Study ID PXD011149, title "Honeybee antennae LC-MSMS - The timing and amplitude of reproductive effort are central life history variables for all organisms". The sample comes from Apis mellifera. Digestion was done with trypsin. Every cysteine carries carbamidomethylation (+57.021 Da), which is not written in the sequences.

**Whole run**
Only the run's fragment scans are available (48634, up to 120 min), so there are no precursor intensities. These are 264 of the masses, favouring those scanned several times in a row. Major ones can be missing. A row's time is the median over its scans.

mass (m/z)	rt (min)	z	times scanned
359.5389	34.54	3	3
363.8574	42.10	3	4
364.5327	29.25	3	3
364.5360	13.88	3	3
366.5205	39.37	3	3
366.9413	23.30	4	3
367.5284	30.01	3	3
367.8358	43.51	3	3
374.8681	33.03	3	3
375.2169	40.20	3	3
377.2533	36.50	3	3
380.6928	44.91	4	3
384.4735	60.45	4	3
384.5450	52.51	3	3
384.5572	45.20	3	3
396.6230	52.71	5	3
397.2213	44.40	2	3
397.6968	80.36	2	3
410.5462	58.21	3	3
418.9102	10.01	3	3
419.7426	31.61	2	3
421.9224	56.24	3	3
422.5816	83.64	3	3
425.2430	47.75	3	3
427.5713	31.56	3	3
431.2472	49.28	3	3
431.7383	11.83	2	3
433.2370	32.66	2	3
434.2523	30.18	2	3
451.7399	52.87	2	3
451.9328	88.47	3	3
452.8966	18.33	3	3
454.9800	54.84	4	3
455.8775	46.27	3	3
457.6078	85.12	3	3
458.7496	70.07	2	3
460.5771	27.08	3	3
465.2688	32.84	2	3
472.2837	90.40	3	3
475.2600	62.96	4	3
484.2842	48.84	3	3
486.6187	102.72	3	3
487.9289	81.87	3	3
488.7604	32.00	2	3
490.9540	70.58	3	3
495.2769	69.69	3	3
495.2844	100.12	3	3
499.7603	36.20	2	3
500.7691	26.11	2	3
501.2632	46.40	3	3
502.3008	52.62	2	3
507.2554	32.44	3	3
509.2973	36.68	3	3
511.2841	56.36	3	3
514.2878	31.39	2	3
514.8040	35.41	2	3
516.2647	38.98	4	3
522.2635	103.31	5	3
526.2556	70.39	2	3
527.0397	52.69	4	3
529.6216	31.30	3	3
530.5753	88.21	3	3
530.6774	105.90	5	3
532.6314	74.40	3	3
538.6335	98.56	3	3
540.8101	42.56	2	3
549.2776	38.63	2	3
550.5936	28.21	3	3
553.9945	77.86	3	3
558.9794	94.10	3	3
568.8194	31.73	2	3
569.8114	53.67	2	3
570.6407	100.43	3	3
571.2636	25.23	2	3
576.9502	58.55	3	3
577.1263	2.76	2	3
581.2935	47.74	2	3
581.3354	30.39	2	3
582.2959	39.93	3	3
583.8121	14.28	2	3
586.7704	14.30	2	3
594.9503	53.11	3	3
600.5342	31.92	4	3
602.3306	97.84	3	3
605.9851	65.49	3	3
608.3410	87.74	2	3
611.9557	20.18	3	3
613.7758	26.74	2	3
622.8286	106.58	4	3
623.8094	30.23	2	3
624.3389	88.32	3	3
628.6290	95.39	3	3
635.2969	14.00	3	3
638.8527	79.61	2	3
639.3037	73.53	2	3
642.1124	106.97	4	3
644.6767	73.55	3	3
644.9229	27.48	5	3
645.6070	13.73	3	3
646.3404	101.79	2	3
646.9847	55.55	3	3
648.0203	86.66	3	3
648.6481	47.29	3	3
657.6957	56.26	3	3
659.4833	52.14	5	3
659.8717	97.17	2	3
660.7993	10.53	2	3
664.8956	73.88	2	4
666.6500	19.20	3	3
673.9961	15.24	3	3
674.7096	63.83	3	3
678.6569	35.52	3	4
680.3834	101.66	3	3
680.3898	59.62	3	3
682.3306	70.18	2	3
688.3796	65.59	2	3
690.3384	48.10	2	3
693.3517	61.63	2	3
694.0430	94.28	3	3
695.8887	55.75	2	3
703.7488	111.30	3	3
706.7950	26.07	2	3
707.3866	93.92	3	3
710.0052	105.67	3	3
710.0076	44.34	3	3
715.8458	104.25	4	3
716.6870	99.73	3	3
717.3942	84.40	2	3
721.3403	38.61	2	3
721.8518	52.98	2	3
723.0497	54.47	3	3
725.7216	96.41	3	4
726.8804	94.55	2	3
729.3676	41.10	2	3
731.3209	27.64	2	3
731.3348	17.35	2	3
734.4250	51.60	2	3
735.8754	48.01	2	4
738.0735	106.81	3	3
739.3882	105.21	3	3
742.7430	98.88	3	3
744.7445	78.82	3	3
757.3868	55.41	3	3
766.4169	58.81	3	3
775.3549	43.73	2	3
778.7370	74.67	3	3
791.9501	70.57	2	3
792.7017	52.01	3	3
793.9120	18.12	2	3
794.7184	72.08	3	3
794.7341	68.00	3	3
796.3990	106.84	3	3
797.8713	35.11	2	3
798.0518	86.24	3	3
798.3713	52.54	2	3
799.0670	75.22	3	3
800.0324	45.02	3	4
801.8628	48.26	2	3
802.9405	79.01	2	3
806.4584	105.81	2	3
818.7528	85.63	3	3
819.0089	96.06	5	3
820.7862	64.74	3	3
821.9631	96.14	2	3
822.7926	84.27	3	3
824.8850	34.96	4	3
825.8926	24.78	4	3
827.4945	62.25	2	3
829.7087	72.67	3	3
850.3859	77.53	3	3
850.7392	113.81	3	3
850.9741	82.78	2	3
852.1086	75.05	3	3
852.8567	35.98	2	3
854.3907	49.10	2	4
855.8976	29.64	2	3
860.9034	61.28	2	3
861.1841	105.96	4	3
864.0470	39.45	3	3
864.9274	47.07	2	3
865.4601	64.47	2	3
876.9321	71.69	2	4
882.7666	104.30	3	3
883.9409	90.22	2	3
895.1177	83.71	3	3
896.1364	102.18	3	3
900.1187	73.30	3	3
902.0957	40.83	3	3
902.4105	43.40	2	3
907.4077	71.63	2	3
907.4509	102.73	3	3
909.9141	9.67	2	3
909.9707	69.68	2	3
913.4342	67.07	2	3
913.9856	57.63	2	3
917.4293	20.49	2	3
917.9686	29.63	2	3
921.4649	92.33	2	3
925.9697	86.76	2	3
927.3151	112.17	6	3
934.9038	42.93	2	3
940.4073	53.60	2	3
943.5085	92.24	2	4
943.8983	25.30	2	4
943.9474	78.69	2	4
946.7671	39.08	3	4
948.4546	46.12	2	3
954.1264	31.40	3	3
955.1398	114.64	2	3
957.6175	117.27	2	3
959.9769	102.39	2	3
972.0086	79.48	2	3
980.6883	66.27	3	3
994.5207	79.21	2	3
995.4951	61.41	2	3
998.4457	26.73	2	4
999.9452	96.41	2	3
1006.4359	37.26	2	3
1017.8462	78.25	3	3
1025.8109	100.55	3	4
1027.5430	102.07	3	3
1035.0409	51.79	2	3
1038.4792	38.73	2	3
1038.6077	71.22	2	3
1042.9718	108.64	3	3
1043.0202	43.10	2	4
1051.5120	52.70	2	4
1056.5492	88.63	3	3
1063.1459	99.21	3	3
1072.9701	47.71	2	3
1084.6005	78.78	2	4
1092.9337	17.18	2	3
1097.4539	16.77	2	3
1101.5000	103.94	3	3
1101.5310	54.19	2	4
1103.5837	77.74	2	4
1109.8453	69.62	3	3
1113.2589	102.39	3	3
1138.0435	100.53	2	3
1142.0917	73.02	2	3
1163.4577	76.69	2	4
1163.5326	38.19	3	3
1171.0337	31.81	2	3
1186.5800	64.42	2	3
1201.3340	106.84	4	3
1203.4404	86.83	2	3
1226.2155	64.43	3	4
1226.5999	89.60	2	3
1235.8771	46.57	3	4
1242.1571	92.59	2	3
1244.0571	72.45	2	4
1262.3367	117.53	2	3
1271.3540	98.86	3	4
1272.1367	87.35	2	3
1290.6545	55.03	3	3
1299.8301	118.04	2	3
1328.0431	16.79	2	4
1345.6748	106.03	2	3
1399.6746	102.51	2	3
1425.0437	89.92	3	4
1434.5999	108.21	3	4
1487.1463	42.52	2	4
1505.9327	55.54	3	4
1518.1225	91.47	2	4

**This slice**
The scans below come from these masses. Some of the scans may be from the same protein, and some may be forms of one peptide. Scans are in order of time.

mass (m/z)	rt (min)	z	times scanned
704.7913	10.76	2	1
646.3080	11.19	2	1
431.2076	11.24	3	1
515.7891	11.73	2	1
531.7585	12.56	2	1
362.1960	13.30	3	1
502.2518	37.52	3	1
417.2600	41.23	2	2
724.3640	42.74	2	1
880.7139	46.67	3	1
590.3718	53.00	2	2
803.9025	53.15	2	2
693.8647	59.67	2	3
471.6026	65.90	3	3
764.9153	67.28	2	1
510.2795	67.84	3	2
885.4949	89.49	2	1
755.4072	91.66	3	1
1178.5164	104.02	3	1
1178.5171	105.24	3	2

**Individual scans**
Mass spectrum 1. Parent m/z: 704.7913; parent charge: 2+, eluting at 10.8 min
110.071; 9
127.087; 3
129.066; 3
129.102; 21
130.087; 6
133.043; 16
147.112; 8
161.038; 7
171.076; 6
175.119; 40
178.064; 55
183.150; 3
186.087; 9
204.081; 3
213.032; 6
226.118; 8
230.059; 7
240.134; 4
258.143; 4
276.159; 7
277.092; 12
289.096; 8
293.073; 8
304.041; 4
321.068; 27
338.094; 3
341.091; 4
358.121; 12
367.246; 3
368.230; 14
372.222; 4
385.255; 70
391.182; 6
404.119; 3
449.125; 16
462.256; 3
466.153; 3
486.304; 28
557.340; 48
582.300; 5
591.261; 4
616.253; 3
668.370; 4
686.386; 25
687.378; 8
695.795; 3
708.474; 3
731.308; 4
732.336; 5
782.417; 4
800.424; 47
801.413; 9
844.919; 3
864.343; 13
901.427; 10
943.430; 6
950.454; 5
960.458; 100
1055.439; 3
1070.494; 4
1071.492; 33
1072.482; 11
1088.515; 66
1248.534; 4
Peak labels: 175.12 y1, 385.26 y3, 486.30 y4, 557.34 y5, 686.39 y6, 800.42 y7, 960.46 y8, 1088.52 y9, 1248.53 y10, 321.07 b2, 449.13 b3, 367.25 y3-H2O, 368.23 y3-NH3, 668.37 y6-H2O, 782.42 y7-H2O, 943.43 y8-NH3, 1070.49 y9-H2O, 1071.49 y9-NH3, 133.04 a1, 293.07 a2, 289.10 int. CQ
Putative IDs:
1. CCQCNEATPIR - 99%
Source protein: Phosphatidylinositol-4,5-bisphosphate 4-phosphatase (408301, A0A7M7TET7)

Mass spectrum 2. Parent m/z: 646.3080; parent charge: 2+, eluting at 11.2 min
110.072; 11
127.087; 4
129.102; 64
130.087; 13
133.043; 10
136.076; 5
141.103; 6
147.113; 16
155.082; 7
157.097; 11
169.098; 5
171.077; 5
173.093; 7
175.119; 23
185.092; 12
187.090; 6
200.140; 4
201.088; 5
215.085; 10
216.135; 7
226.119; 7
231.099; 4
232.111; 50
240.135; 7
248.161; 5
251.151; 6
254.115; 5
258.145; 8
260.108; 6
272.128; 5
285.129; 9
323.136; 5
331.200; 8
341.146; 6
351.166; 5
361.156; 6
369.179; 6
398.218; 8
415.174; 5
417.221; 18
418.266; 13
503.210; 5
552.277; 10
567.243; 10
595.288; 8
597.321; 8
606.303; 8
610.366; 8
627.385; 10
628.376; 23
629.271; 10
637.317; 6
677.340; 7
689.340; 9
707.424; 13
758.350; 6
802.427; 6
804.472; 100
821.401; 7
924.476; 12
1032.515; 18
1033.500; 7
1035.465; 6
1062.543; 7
Peak labels: 147.11 y1, 552.28 y4, 689.34 y5, 802.43 y6, 1032.52 y8, 260.11 b2, 361.16 b3, 129.10 y1-H2O, 130.09 y1-NH3, 258.15 y2-NH3, 133.04 a1, 232.11 a2, 415.17 int. HNY, 110.07 imm(H), 136.08 imm(Y)
Putative IDs:
1. CVTEIHNYQK - 99%
Source protein: NADH dehydrogenase [ubiquinone] 1 beta subcomplex subunit 7 (LOC724827, A0A7M7G7M5)

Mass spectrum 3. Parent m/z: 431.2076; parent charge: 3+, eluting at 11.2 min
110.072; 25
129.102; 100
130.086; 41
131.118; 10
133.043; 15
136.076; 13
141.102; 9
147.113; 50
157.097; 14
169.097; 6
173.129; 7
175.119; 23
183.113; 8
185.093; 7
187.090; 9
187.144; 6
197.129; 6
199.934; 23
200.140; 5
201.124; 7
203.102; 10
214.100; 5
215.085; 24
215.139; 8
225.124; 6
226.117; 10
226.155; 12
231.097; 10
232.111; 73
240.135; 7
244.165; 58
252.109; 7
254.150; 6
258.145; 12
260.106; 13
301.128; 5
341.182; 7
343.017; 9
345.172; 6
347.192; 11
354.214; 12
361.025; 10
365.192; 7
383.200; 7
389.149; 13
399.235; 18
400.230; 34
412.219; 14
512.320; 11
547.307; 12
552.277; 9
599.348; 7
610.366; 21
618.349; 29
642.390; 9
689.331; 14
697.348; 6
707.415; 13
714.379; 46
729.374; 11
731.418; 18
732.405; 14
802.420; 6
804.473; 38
The same neutral mass as scan 2, at another charge and at about the same time. Shared peaks include that scan's b2, y1, y4, y5 and y6.
Peak labels: 147.11 y1, 552.28 y4, 689.33 y5, 345.17 y5^2+, 802.42 y6, 260.11 b2, 129.10 y1-H2O, 130.09 y1-NH3, 258.15 y2-NH3, 133.04 a1, 232.11 a2, 365.19 int. IHN, 110.07 imm(H), 136.08 imm(Y)
Putative IDs:
1. CVTEIHNYQK - 99%
Source protein: NADH dehydrogenase [ubiquinone] 1 beta subcomplex subunit 7 (LOC724827, A0A7M7G7M5)

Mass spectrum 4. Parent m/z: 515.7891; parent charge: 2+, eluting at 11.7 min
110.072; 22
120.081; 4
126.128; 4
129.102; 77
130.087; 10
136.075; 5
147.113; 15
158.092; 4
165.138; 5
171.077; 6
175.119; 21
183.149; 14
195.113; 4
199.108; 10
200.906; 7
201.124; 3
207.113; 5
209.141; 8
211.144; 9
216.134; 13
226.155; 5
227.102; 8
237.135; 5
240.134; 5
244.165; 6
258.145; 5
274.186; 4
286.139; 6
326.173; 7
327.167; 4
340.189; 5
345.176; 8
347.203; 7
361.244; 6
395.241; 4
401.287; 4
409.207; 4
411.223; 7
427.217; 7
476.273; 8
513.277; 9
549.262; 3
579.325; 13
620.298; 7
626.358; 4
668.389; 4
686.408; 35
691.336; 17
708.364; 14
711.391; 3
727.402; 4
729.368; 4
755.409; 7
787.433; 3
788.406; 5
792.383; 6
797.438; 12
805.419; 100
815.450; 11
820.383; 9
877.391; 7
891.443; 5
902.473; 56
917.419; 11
Peak labels: 175.12 y1, 579.33 y4, 708.36 y5, 805.42 y6, 902.47 y7, 226.16 b2, 158.09 y1-NH3, 691.34 y5-NH3, 136.08 imm(Y)
Putative IDs:
1. KPPEYLQR - 99%
Source protein: Fumarylacetoacetate hydrolase domain-containing protein 2A isoform X1 (LOC410635, A0A7M7GA24)

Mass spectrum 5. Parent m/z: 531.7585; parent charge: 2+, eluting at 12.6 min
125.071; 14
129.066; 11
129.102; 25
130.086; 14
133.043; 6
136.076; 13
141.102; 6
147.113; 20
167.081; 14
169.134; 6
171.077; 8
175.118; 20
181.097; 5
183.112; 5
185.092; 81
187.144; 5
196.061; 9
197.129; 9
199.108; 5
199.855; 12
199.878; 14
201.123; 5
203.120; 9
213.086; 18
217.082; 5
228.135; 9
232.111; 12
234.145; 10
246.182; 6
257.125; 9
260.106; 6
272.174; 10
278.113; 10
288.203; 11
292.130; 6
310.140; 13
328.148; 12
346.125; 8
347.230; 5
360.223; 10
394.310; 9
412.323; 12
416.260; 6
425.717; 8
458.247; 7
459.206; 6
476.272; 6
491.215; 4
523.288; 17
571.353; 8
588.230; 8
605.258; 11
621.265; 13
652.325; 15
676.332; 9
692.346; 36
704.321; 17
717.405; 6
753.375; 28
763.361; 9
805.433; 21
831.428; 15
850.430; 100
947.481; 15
Peak labels: 147.11 y1, 246.18 y2, 360.22 y3, 523.29 y4, 652.33 y5, 753.38 y6, 850.43 y7, 425.72 y7^2+, 947.48 y8, 213.09 b2, 310.14 b3, 129.10 y1-H2O, 130.09 y1-NH3, 292.13 b3-H2O, 185.09 a2, 181.10 int. PT-H2O, 199.11 int. PT, 278.11 int. YN, 328.15 int. PTE, 491.22 int. PTEY, 605.26 int. PTEYN, 704.32 int. PTEYNV, 136.08 imm(Y)
Putative IDs:
1. DPPTEYNVK - 99%
Source protein: NADH-cytochrome b5 reductase (413189, A0A7M7R6H5)

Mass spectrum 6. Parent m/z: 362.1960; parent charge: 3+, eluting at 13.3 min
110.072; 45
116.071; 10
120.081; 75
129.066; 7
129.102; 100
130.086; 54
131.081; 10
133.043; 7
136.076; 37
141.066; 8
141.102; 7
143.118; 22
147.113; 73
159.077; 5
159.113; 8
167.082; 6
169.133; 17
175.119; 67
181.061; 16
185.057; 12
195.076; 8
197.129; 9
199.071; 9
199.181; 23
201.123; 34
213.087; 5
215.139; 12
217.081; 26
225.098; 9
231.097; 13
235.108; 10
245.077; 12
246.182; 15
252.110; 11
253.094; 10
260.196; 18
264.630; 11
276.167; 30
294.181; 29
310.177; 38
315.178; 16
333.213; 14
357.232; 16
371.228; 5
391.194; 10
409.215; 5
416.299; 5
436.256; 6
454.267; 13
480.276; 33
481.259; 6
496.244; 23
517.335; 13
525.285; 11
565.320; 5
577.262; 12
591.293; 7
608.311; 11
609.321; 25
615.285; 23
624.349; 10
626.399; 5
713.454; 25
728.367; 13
Peak labels: 175.12 y1, 276.17 y2, 391.19 y3, 264.63 y4^2+, 615.29 y5, 728.37 y6, 110.07 imm(H)
Putative IDs:
1. KDILSHDTR - 99%
Source protein: NADH-cytochrome b5 reductase (413189, A0A7M7R6H5)

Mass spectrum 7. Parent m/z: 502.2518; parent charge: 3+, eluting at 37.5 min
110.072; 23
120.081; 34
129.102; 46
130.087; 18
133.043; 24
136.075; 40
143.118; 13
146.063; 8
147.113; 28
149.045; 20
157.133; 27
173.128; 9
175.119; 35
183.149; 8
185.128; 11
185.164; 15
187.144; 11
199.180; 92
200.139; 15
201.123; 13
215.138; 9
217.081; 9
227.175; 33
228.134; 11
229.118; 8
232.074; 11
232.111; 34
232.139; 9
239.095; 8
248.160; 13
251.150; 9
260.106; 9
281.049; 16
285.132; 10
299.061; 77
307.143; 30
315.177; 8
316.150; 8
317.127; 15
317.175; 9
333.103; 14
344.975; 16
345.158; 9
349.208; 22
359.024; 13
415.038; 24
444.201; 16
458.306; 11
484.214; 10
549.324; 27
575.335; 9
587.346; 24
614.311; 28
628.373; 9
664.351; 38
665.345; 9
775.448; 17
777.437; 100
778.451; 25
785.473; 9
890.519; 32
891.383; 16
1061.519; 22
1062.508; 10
Peak labels: 147.11 y1, 307.14 y2, 444.20 y3, 614.31 y5, 1061.52 y9, 185.13 b2, 345.16 b3, 129.10 y1-H2O, 130.09 y1-NH3, 157.13 a2, 110.07 imm(H), 133.04 imm(C(cam)), 136.08 imm(Y)
Putative IDs:
1. LACVGLNYIGHCK - 99%
Source protein: Fumarylacetoacetate hydrolase domain-containing protein 2A isoform X1 (LOC410635, A0A7M7GA24)
Probable co-eluting peptide: ILLDSLTTK, 2+, precursor 502.31. Ions: 227.18 b2, 248.16 y2, 349.21 y3, 549.32 y5, 664.35 y6, 777.44 y7, 890.52 y8

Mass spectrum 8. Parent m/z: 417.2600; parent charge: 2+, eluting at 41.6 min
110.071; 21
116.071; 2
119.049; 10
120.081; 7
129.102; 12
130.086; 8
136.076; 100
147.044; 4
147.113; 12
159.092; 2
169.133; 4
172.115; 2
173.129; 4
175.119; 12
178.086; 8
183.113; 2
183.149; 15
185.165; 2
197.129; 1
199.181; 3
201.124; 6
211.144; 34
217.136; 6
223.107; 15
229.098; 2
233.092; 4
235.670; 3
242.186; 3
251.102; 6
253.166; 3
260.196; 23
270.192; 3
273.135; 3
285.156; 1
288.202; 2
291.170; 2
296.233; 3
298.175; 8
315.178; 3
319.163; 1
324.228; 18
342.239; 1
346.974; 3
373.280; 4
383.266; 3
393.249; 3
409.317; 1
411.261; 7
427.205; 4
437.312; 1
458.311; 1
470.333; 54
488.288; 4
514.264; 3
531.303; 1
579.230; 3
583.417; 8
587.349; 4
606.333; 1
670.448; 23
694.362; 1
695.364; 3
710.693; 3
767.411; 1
Peak labels: 147.11 y1, 260.20 y2, 373.28 y3, 470.33 y4, 235.67 y4^2+, 583.42 y5, 670.45 y6, 251.10 b2, 129.10 y1-H2O, 130.09 y1-NH3, 242.19 y2-H2O, 233.09 b2-H2O, 223.11 a2, 173.13 int. SL-CO, 183.11 int. SL-H2O, 183.15 int. LP-CO, 201.12 int. SL, 211.14 int. LP, 298.18 int. SLP, 324.23 int. LPL, 411.26 int. SLPL, 437.31 int. LPLI, 136.08 imm(Y)
Putative IDs:
1. YSLPLIK - 99%
Source protein: NADH-cytochrome b5 reductase (413189, A0A7M7R6H5)

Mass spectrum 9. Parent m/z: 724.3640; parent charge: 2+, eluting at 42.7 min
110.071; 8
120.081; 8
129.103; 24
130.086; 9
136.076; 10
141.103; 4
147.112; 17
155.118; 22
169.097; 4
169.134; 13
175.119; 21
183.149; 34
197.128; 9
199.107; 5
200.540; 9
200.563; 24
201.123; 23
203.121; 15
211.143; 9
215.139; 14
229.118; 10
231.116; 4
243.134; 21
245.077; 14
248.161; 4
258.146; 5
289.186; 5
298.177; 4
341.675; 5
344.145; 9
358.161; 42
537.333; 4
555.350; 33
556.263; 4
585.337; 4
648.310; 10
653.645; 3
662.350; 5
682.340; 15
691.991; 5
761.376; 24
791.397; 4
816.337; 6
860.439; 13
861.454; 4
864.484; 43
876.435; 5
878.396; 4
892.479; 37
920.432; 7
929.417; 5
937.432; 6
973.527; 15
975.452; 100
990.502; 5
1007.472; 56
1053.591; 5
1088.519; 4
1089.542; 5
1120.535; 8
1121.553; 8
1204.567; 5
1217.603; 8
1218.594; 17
Peak labels: 147.11 y1, 289.19 y3, 662.35 y6, 791.40 y7, 920.43 y8, 1007.47 y9, 1120.54 y10, 1217.60 y11, 231.12 b2, 129.10 y1-H2O, 130.09 y1-NH3, 201.12 y2-NH3, 203.12 a2
Putative IDs:
1. VMPLSEEEMIAAK - 99%
Source protein: NADH dehydrogenase [ubiquinone] 1 beta subcomplex subunit 7 (LOC724827, A0A7M7G7M5)

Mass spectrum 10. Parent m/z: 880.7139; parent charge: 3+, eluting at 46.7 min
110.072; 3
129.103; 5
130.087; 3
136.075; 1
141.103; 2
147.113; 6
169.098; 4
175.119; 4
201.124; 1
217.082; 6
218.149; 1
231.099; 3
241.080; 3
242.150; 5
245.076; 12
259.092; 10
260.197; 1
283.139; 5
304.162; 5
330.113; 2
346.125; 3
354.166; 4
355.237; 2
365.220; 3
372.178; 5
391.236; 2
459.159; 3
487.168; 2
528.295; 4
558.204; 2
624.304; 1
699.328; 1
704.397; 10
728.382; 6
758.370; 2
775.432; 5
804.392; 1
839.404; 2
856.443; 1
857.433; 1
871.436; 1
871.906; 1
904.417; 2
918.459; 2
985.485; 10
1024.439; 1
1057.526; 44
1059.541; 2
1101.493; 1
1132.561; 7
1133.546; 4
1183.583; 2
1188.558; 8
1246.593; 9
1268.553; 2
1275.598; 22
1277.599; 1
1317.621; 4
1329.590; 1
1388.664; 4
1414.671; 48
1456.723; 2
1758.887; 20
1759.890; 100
Peak labels: 147.11 y1, 218.15 y2, 365.22 y3, 704.40 y6, 775.43 y7, 129.10 y1-H2O, 130.09 y1-NH3, 201.12 y2-NH3
Putative IDs:
1. AGDNSEMESVEDEDDNKAPELFAK - 60%
Source protein: Nucleosome assembly protein 1-like 1 isoform X1 (LOC550824, A0A7M7L9A9), if the peptide is right
Probable co-eluting peptide: DETPANFEQAEHMIK, 2+, precursor 880.40. Ions: 245.08 b2, 260.20 y2, 346.13 b3, 391.24 y3, 528.30 y4, 1246.59 y10, 1317.62 y11, 1414.67 y12

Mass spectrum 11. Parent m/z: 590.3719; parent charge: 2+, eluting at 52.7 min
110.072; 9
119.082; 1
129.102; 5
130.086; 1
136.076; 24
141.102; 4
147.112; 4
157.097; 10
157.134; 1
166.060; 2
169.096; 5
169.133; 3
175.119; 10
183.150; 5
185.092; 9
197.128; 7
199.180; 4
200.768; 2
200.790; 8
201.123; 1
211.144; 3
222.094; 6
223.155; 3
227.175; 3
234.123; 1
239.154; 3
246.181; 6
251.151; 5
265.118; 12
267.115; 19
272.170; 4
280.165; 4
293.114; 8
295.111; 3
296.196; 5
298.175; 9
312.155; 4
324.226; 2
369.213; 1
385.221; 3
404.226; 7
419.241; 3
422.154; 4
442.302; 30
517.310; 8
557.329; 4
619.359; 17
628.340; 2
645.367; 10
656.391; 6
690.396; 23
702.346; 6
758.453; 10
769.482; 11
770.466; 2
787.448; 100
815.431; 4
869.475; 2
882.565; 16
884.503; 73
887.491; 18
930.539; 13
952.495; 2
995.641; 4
Peak labels: 147.11 y1, 246.18 y2, 442.30 y4, 557.33 y5, 656.39 y6, 769.48 y7, 882.57 y8, 995.64 y9, 185.09 b2, 298.18 b3, 129.10 y1-H2O, 130.09 y1-NH3, 280.17 b3-H2O, 157.10 a2
Putative IDs:
1. SPILLVDPVVK - 99%
Source protein: NADH-cytochrome b5 reductase (413189, A0A7M7R6H5)
Probable co-eluting peptide: MYPPASILMR, 2+, precursor 589.81. Ions: 175.12 y1, 295.11 b2, 419.24 y3, 619.36 y5, 690.40 y6, 787.45 y7, 884.50 y8

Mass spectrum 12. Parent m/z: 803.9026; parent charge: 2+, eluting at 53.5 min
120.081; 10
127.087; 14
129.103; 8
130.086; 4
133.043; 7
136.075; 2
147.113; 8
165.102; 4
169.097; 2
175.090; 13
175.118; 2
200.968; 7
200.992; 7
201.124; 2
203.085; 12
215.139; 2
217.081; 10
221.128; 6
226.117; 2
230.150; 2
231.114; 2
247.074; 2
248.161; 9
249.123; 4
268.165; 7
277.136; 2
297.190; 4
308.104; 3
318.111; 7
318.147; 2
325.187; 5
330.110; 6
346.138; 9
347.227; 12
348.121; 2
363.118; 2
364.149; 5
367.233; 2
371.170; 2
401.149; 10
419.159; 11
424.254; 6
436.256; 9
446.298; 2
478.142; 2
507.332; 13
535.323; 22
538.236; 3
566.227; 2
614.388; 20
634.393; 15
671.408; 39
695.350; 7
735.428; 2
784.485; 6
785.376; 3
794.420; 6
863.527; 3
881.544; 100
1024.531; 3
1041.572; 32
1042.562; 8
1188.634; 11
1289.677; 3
Peak labels: 147.11 y1, 248.16 y2, 347.23 y3, 446.30 y4, 614.39 y6, 671.41 y7, 784.49 y8, 881.54 y9, 1041.57 y10, 1188.63 y11, 1289.68 y12, 203.09 b2, 318.11 b3, 419.16 b4, 566.23 b5, 129.10 y1-H2O, 130.09 y1-NH3, 230.15 y2-H2O, 863.53 y9-H2O, 1024.53 y10-NH3, 401.15 b4-H2O, 175.09 a2, 538.24 a5, 169.10 int. PA, 201.12 int. VT, 217.08 int. DT, 221.13 int. TF-CO, 226.12 int. GPA, 231.11 int. TF-H2O, 247.07 int. MD, 249.12 int. TF, 268.17 int. PLG, 308.10 int. FC, 325.19 int. GPAV, 330.11 int. MDT-H2O, 346.14 int. DTF-H2O, 348.12 int. MDT, 364.15 int. DTF, 367.23 int. PAVV, 436.26 int. PLGPA, 535.32 int. PLGPAV, 120.08 imm(F), 133.04 imm(C(cam))
Putative IDs:
1. AMDTFCPLGPAVVTK - 99%
Source protein: Fumarylacetoacetate hydrolase domain-containing protein 2A isoform X1 (LOC410635, A0A7M7GA24)

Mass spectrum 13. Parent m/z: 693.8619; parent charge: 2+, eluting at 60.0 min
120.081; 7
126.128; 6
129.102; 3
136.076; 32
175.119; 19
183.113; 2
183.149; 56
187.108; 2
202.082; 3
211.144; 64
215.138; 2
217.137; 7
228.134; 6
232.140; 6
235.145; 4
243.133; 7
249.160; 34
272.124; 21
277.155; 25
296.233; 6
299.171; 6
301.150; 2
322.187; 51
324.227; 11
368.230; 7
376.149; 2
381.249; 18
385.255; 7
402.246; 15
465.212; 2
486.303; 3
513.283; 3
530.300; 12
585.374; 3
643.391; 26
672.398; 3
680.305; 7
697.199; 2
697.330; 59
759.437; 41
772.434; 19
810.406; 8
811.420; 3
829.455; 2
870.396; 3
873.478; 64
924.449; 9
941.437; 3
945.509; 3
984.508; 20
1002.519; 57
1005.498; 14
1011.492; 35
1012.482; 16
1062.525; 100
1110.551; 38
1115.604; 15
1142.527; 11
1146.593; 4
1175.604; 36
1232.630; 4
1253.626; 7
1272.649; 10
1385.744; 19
Peak labels: 175.12 y1, 232.14 y2, 402.25 y4, 530.30 y5, 643.39 y6, 772.43 y7, 873.48 y8, 1002.52 y9, 1115.60 y10, 272.12 b3, 513.28 y5-NH3, 984.51 y9-H2O, 228.13 int. GLG, 299.17 int. IQG
Putative IDs:
1. GDVLETEIQGLGR - 99%
Source protein: Fumarylacetoacetate hydrolase domain-containing protein 2A isoform X1 (LOC410635, A0A7M7GA24)

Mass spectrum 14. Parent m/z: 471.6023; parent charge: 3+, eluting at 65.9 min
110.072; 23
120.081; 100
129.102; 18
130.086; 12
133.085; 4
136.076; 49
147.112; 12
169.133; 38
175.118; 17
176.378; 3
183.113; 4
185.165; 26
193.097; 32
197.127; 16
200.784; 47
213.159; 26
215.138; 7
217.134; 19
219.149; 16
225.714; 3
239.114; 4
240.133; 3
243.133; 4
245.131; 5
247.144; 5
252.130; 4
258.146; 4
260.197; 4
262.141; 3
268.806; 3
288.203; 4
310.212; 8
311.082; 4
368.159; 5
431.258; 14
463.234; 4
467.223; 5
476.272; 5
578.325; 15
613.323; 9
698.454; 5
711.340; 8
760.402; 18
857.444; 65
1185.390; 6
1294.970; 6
Peak labels: 147.11 y1, 262.14 y2, 476.27 y4, 613.32 y5, 760.40 y6, 857.44 y7, 245.13 b2, 129.10 y1-H2O, 130.09 y1-NH3, 217.13 a2, 310.21 int. PVL, 467.22 int. HTLD, 110.07 imm(H), 120.08 imm(F)
Putative IDs:
1. FPVLVPFHTLDK - 99%
Source protein: ATP-dependent Clp protease ATP-binding subunit clpX-like, mitochondrial isoform X1 (411141, A0A7M7LPV9)

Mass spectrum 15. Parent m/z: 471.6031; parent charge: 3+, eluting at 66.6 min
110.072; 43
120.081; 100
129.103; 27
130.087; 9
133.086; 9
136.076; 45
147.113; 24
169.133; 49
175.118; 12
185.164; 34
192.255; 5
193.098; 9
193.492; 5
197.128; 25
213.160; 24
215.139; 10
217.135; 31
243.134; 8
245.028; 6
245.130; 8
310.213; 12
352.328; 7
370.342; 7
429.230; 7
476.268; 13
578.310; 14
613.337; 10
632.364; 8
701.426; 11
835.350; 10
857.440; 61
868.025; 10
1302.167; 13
The same precursor as scan 14. Recurring here: that scan's b2, y1, y4, y5 and y7.
Peak labels: 147.11 y1, 476.27 y4, 613.34 y5, 857.44 y7, 429.23 y7^2+, 245.13 b2, 129.10 y1-H2O, 130.09 y1-NH3, 217.14 a2, 169.13 int. PV-CO, 185.16 int. VL-CO, 197.13 int. PV, 213.16 int. VL, 215.14 int. TL, 310.21 int. PVL, 110.07 imm(H), 120.08 imm(F)
Putative IDs:
1. FPVLVPFHTLDK - 90%
Source protein: ATP-dependent Clp protease ATP-binding subunit clpX-like, mitochondrial isoform X1 (411141, A0A7M7LPV9)

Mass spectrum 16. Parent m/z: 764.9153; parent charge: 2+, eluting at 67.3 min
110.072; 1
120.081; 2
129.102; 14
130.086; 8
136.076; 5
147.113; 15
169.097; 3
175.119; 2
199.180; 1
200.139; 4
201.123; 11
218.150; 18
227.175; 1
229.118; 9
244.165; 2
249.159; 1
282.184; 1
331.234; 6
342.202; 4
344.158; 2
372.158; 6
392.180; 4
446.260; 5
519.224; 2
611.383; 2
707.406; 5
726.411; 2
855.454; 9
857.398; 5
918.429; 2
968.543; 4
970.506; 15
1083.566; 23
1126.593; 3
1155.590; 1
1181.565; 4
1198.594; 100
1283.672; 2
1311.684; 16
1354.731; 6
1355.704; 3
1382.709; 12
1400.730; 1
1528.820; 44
Peak labels: 147.11 y1, 218.15 y2, 331.23 y3, 446.26 y4, 918.43 y8, 707.41 y12^2+, 229.12 b2, 342.20 b3, 611.38 b5, 726.41 b6, 855.45 b7, 968.54 b8, 1083.57 b9, 1198.59 b10, 1311.68 b11, 1382.71 b12, 129.10 y1-H2O, 130.09 y1-NH3, 200.14 y2-H2O, 1283.67 y11-NH3, 1181.57 b10-NH3, 201.12 a2, 1528.82 parent, 199.18 int. IL-CO, 227.18 int. IL
Putative IDs:
1. DILLRDELDDIAK - 99%
Source protein: NADH-cytochrome b5 reductase (413189, A0A7M7R6H5)

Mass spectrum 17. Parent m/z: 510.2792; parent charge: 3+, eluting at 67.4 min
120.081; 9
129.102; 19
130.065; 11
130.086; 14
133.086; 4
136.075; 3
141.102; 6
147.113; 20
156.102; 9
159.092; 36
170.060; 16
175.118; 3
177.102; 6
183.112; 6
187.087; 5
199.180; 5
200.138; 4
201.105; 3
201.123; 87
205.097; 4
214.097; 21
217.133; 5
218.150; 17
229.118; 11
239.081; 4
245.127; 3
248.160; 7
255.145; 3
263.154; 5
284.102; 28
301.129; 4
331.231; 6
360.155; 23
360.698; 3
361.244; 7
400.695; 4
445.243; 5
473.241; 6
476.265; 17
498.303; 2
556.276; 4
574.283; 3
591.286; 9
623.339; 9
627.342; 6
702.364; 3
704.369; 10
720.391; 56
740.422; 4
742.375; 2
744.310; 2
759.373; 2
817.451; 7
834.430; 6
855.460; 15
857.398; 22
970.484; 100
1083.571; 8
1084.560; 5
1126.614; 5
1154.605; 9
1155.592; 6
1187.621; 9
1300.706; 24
Same neutral mass as scan 16, in a different charge state and at about the same time. Recurring here: scan 16's b2, b7, b9, y1, y2 and y3.
Peak labels: 147.11 y1, 218.15 y2, 331.23 y3, 1187.62 y10, 1300.71 y11, 229.12 b2, 855.46 b7, 1083.57 b9, 129.10 y1-H2O, 130.09 y1-NH3, 200.14 y2-H2O, 476.27 b8-NH3^2+, 591.29 b10-NH3^2+, 201.12 a2, 498.30 int. LLRD
Putative IDs:
1. DILLRDELDDIAK - 98%
Source protein: NADH-cytochrome b5 reductase (413189, A0A7M7R6H5)
Probable co-eluting peptide: WNPFDLTK, 2+, precursor 510.76. Ions: 248.16 y2, 301.13 b2, 361.24 y3, 623.34 y5, 720.39 y6, 834.43 y7

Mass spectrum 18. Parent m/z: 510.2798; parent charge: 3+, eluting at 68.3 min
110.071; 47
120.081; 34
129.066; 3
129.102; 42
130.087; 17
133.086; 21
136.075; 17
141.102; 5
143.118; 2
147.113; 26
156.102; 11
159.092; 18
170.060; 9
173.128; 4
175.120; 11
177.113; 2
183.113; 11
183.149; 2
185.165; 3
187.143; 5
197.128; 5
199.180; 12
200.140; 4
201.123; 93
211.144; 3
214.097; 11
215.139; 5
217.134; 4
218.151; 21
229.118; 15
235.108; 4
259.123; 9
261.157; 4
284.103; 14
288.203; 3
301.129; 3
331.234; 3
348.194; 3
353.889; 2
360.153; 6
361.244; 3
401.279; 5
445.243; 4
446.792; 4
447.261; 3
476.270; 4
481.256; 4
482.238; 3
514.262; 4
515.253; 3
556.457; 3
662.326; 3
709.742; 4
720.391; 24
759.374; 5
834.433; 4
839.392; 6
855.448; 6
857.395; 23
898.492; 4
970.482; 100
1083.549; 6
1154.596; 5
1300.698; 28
Same neutral mass as scan 16, in a different charge state. Shared peaks include that scan's b2, b7, b9, y1, y2 and y3.
Peak labels: 147.11 y1, 218.15 y2, 331.23 y3, 1300.70 y11, 229.12 b2, 855.45 b7, 1083.55 b9, 129.10 y1-H2O, 130.09 y1-NH3, 200.14 y2-H2O, 476.27 b8-NH3^2+, 201.12 a2, 514.26 int. LRDE
Putative IDs:
1. DILLRDELDDIAK - 98%
Source protein: NADH-cytochrome b5 reductase (413189, A0A7M7R6H5)

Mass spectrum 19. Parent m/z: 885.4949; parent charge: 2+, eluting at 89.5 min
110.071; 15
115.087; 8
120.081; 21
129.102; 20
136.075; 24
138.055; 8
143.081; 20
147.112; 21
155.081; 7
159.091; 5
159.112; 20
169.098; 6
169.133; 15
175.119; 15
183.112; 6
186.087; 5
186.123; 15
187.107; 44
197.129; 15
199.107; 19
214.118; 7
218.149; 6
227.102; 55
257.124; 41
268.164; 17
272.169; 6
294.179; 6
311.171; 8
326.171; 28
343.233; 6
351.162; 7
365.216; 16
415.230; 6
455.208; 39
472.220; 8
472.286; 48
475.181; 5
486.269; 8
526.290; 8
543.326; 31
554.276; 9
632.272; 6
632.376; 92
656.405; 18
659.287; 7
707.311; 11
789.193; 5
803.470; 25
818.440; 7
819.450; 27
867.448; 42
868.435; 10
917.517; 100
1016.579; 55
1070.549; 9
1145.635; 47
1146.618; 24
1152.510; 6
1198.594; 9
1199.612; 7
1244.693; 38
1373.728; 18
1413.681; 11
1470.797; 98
Peak labels: 175.12 y1, 472.29 y4, 543.33 y5, 656.41 y6, 803.47 y7, 917.52 y8, 1016.58 y9, 1145.64 y10, 1244.69 y11, 1373.73 y12, 1470.80 y13, 187.11 b2, 526.29 b5, 169.10 b2-H2O, 159.11 a2, 169.13 int. PV-CO, 186.12 int. VN-CO, 197.13 int. PV, 199.11 int. PE-CO, 214.12 int. VN, 227.10 int. PE, 268.16 int. APV, 326.17 int. PEV, 554.28 int. PEVEV, 120.08 imm(F)
Putative IDs:
1. SVIPEVEVNFLAPVTR - 99%
Source protein: Fumarylacetoacetate hydrolase domain-containing protein 2A isoform X1 (LOC410635, A0A7M7GA24)

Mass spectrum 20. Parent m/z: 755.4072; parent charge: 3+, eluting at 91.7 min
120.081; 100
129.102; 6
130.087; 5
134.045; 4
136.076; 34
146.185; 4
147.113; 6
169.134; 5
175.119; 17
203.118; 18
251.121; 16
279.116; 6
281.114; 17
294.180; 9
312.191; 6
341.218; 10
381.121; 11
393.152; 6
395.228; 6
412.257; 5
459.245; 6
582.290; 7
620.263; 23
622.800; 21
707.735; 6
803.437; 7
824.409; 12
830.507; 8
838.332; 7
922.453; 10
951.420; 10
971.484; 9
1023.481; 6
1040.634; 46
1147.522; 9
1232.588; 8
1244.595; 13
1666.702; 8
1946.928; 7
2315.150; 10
Peak labels: 175.12 y1, 620.26 y5, 838.33 y7, 951.42 y8, 1244.60 y11, 622.80 y11^2+, 341.22 b3, 294.18 int. PPV, 312.19 int. PIT, 395.23 int. PSPI, 412.26 int. INLA
Putative IDs:
1. IINLAPSPITPPVLSMPGMCR - 85%
Source protein: Phosphatidylinositol-4,5-bisphosphate 4-phosphatase (408301, A0A7M7TET7)

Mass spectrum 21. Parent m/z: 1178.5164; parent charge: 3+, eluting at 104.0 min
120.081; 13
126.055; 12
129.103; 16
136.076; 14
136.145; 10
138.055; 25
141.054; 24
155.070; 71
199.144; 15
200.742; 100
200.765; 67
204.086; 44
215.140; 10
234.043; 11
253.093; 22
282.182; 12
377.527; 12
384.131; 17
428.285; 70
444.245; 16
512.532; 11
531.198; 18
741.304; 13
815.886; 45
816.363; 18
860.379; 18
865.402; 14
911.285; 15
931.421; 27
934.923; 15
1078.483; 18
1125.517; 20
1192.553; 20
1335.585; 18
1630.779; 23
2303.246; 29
Peak labels: 860.38 y7, 931.42 y8, 1078.48 y9, 1192.55 y10, 1630.78 y14, 815.89 y14^2+, 253.09 b2, 384.13 b3, 531.20 b4, 129.10 y1-H2O, 120.08 imm(F)
Putative IDs:
1. DHMFPPSSDTMVLMCGPPPMINFACNPNLDK - 90%
Source protein: NADH-cytochrome b5 reductase (413189, A0A7M7R6H5)

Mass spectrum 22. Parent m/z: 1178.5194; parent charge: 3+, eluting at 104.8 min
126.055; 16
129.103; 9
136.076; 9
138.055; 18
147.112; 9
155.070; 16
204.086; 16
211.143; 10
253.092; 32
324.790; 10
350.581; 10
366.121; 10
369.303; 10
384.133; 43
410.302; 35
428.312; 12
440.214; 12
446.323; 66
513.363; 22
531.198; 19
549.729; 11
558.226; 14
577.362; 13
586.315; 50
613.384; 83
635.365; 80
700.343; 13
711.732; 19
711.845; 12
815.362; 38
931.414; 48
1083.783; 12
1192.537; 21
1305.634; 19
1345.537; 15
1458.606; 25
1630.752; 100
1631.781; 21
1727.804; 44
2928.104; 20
Same precursor as scan 21. Shared peaks include scan 21's b2, b3, b4, y8, y10 and y14.
Peak labels: 147.11 y1, 586.32 y5, 931.41 y8, 1192.54 y10, 1305.63 y11, 1630.75 y14, 1727.80 y15, 253.09 b2, 384.13 b3, 531.20 b4, 558.23 b10^2+, 1345.54 b12, 1458.61 b13, 129.10 y1-H2O, 366.12 b3-H2O, 440.21 int. PNLD, 700.34 int. PPMINF
Putative IDs:
1. DHMFPPSSDTMVLMCGPPPMINFACNPNLDK - 90%
Source protein: NADH-cytochrome b5 reductase (413189, A0A7M7R6H5)

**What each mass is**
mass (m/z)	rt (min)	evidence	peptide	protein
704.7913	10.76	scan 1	CCQCNEATPIR	Phosphatidylinositol-4,5-bisphosphate 4-phosphatase (A0A7M7TET7)
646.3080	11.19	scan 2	CVTEIHNYQK	NADH dehydrogenase [ubiquinone] 1 beta subcomplex subunit 7 (A0A7M7G7M5)
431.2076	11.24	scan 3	CVTEIHNYQK	NADH dehydrogenase [ubiquinone] 1 beta subcomplex subunit 7 (A0A7M7G7M5)
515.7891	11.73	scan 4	KPPEYLQR	Fumarylacetoacetate hydrolase domain-containing protein 2A isoform X1 (A0A7M7GA24)
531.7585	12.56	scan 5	DPPTEYNVK	NADH-cytochrome b5 reductase (A0A7M7R6H5)
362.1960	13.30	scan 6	KDILSHDTR	NADH-cytochrome b5 reductase (A0A7M7R6H5)
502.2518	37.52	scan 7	LACVGLNYIGHCK	Fumarylacetoacetate hydrolase domain-containing protein 2A isoform X1 (A0A7M7GA24)
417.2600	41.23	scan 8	YSLPLIK	NADH-cytochrome b5 reductase (A0A7M7R6H5)
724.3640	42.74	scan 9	VMPLSEEEMIAAK	NADH dehydrogenase [ubiquinone] 1 beta subcomplex subunit 7 (A0A7M7G7M5)
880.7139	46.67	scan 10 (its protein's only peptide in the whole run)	AGDNSEMESVEDEDDNKAPELFAK (uncertain)	Nucleosome assembly protein 1-like 1 isoform X1 (A0A7M7L9A9), if the peptide is right (rests on one peptide)
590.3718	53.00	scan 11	SPILLVDPVVK	NADH-cytochrome b5 reductase (A0A7M7R6H5)
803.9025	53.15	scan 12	AMDTFCPLGPAVVTK	Fumarylacetoacetate hydrolase domain-containing protein 2A isoform X1 (A0A7M7GA24)
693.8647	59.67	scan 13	GDVLETEIQGLGR	Fumarylacetoacetate hydrolase domain-containing protein 2A isoform X1 (A0A7M7GA24)
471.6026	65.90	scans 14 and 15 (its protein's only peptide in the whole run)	FPVLVPFHTLDK	ATP-dependent Clp protease ATP-binding subunit clpX-like, mitochondrial isoform X1 (A0A7M7LPV9) (rests on one peptide)
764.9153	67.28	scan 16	DILLRDELDDIAK	NADH-cytochrome b5 reductase (A0A7M7R6H5)
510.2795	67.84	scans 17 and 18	DILLRDELDDIAK	NADH-cytochrome b5 reductase (A0A7M7R6H5)
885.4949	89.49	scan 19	SVIPEVEVNFLAPVTR	Fumarylacetoacetate hydrolase domain-containing protein 2A isoform X1 (A0A7M7GA24)
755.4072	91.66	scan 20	IINLAPSPITPPVLSMPGMCR	Phosphatidylinositol-4,5-bisphosphate 4-phosphatase (A0A7M7TET7)
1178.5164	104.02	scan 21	DHMFPPSSDTMVLMCGPPPMINFACNPNLDK	NADH-cytochrome b5 reductase (A0A7M7R6H5)
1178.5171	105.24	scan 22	DHMFPPSSDTMVLMCGPPPMINFACNPNLDK	NADH-cytochrome b5 reductase (A0A7M7R6H5)

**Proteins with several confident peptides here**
- Scans 1 and 20: 2 peptides of Phosphatidylinositol-4,5-bisphosphate 4-phosphatase (408301, A0A7M7TET7). These scans cover residues 83-93 and 129-149 of its 253 residues.
- Scans 2, 3 and 9: 2 peptides of NADH dehydrogenase [ubiquinone] 1 beta subcomplex subunit 7 (LOC724827, A0A7M7G7M5). These scans cover residues 36-48 and 78-87 of its 121 residues.
- Scans 4, 7, 12, 13 and 19: 5 peptides of Fumarylacetoacetate hydrolase domain-containing protein 2A isoform X1 (LOC410635, A0A7M7GA24). These scans cover residues 120-135, 139-151, 242-256 and 320-340 of its 346 residues.
- Scans 5, 6, 8, 11, 16, 17, 18, 21 and 22: 6 peptides of NADH-cytochrome b5 reductase (413189, A0A7M7R6H5). These scans cover residues 44-70, 177-185, 227-239 and 272-302 of its 313 residues.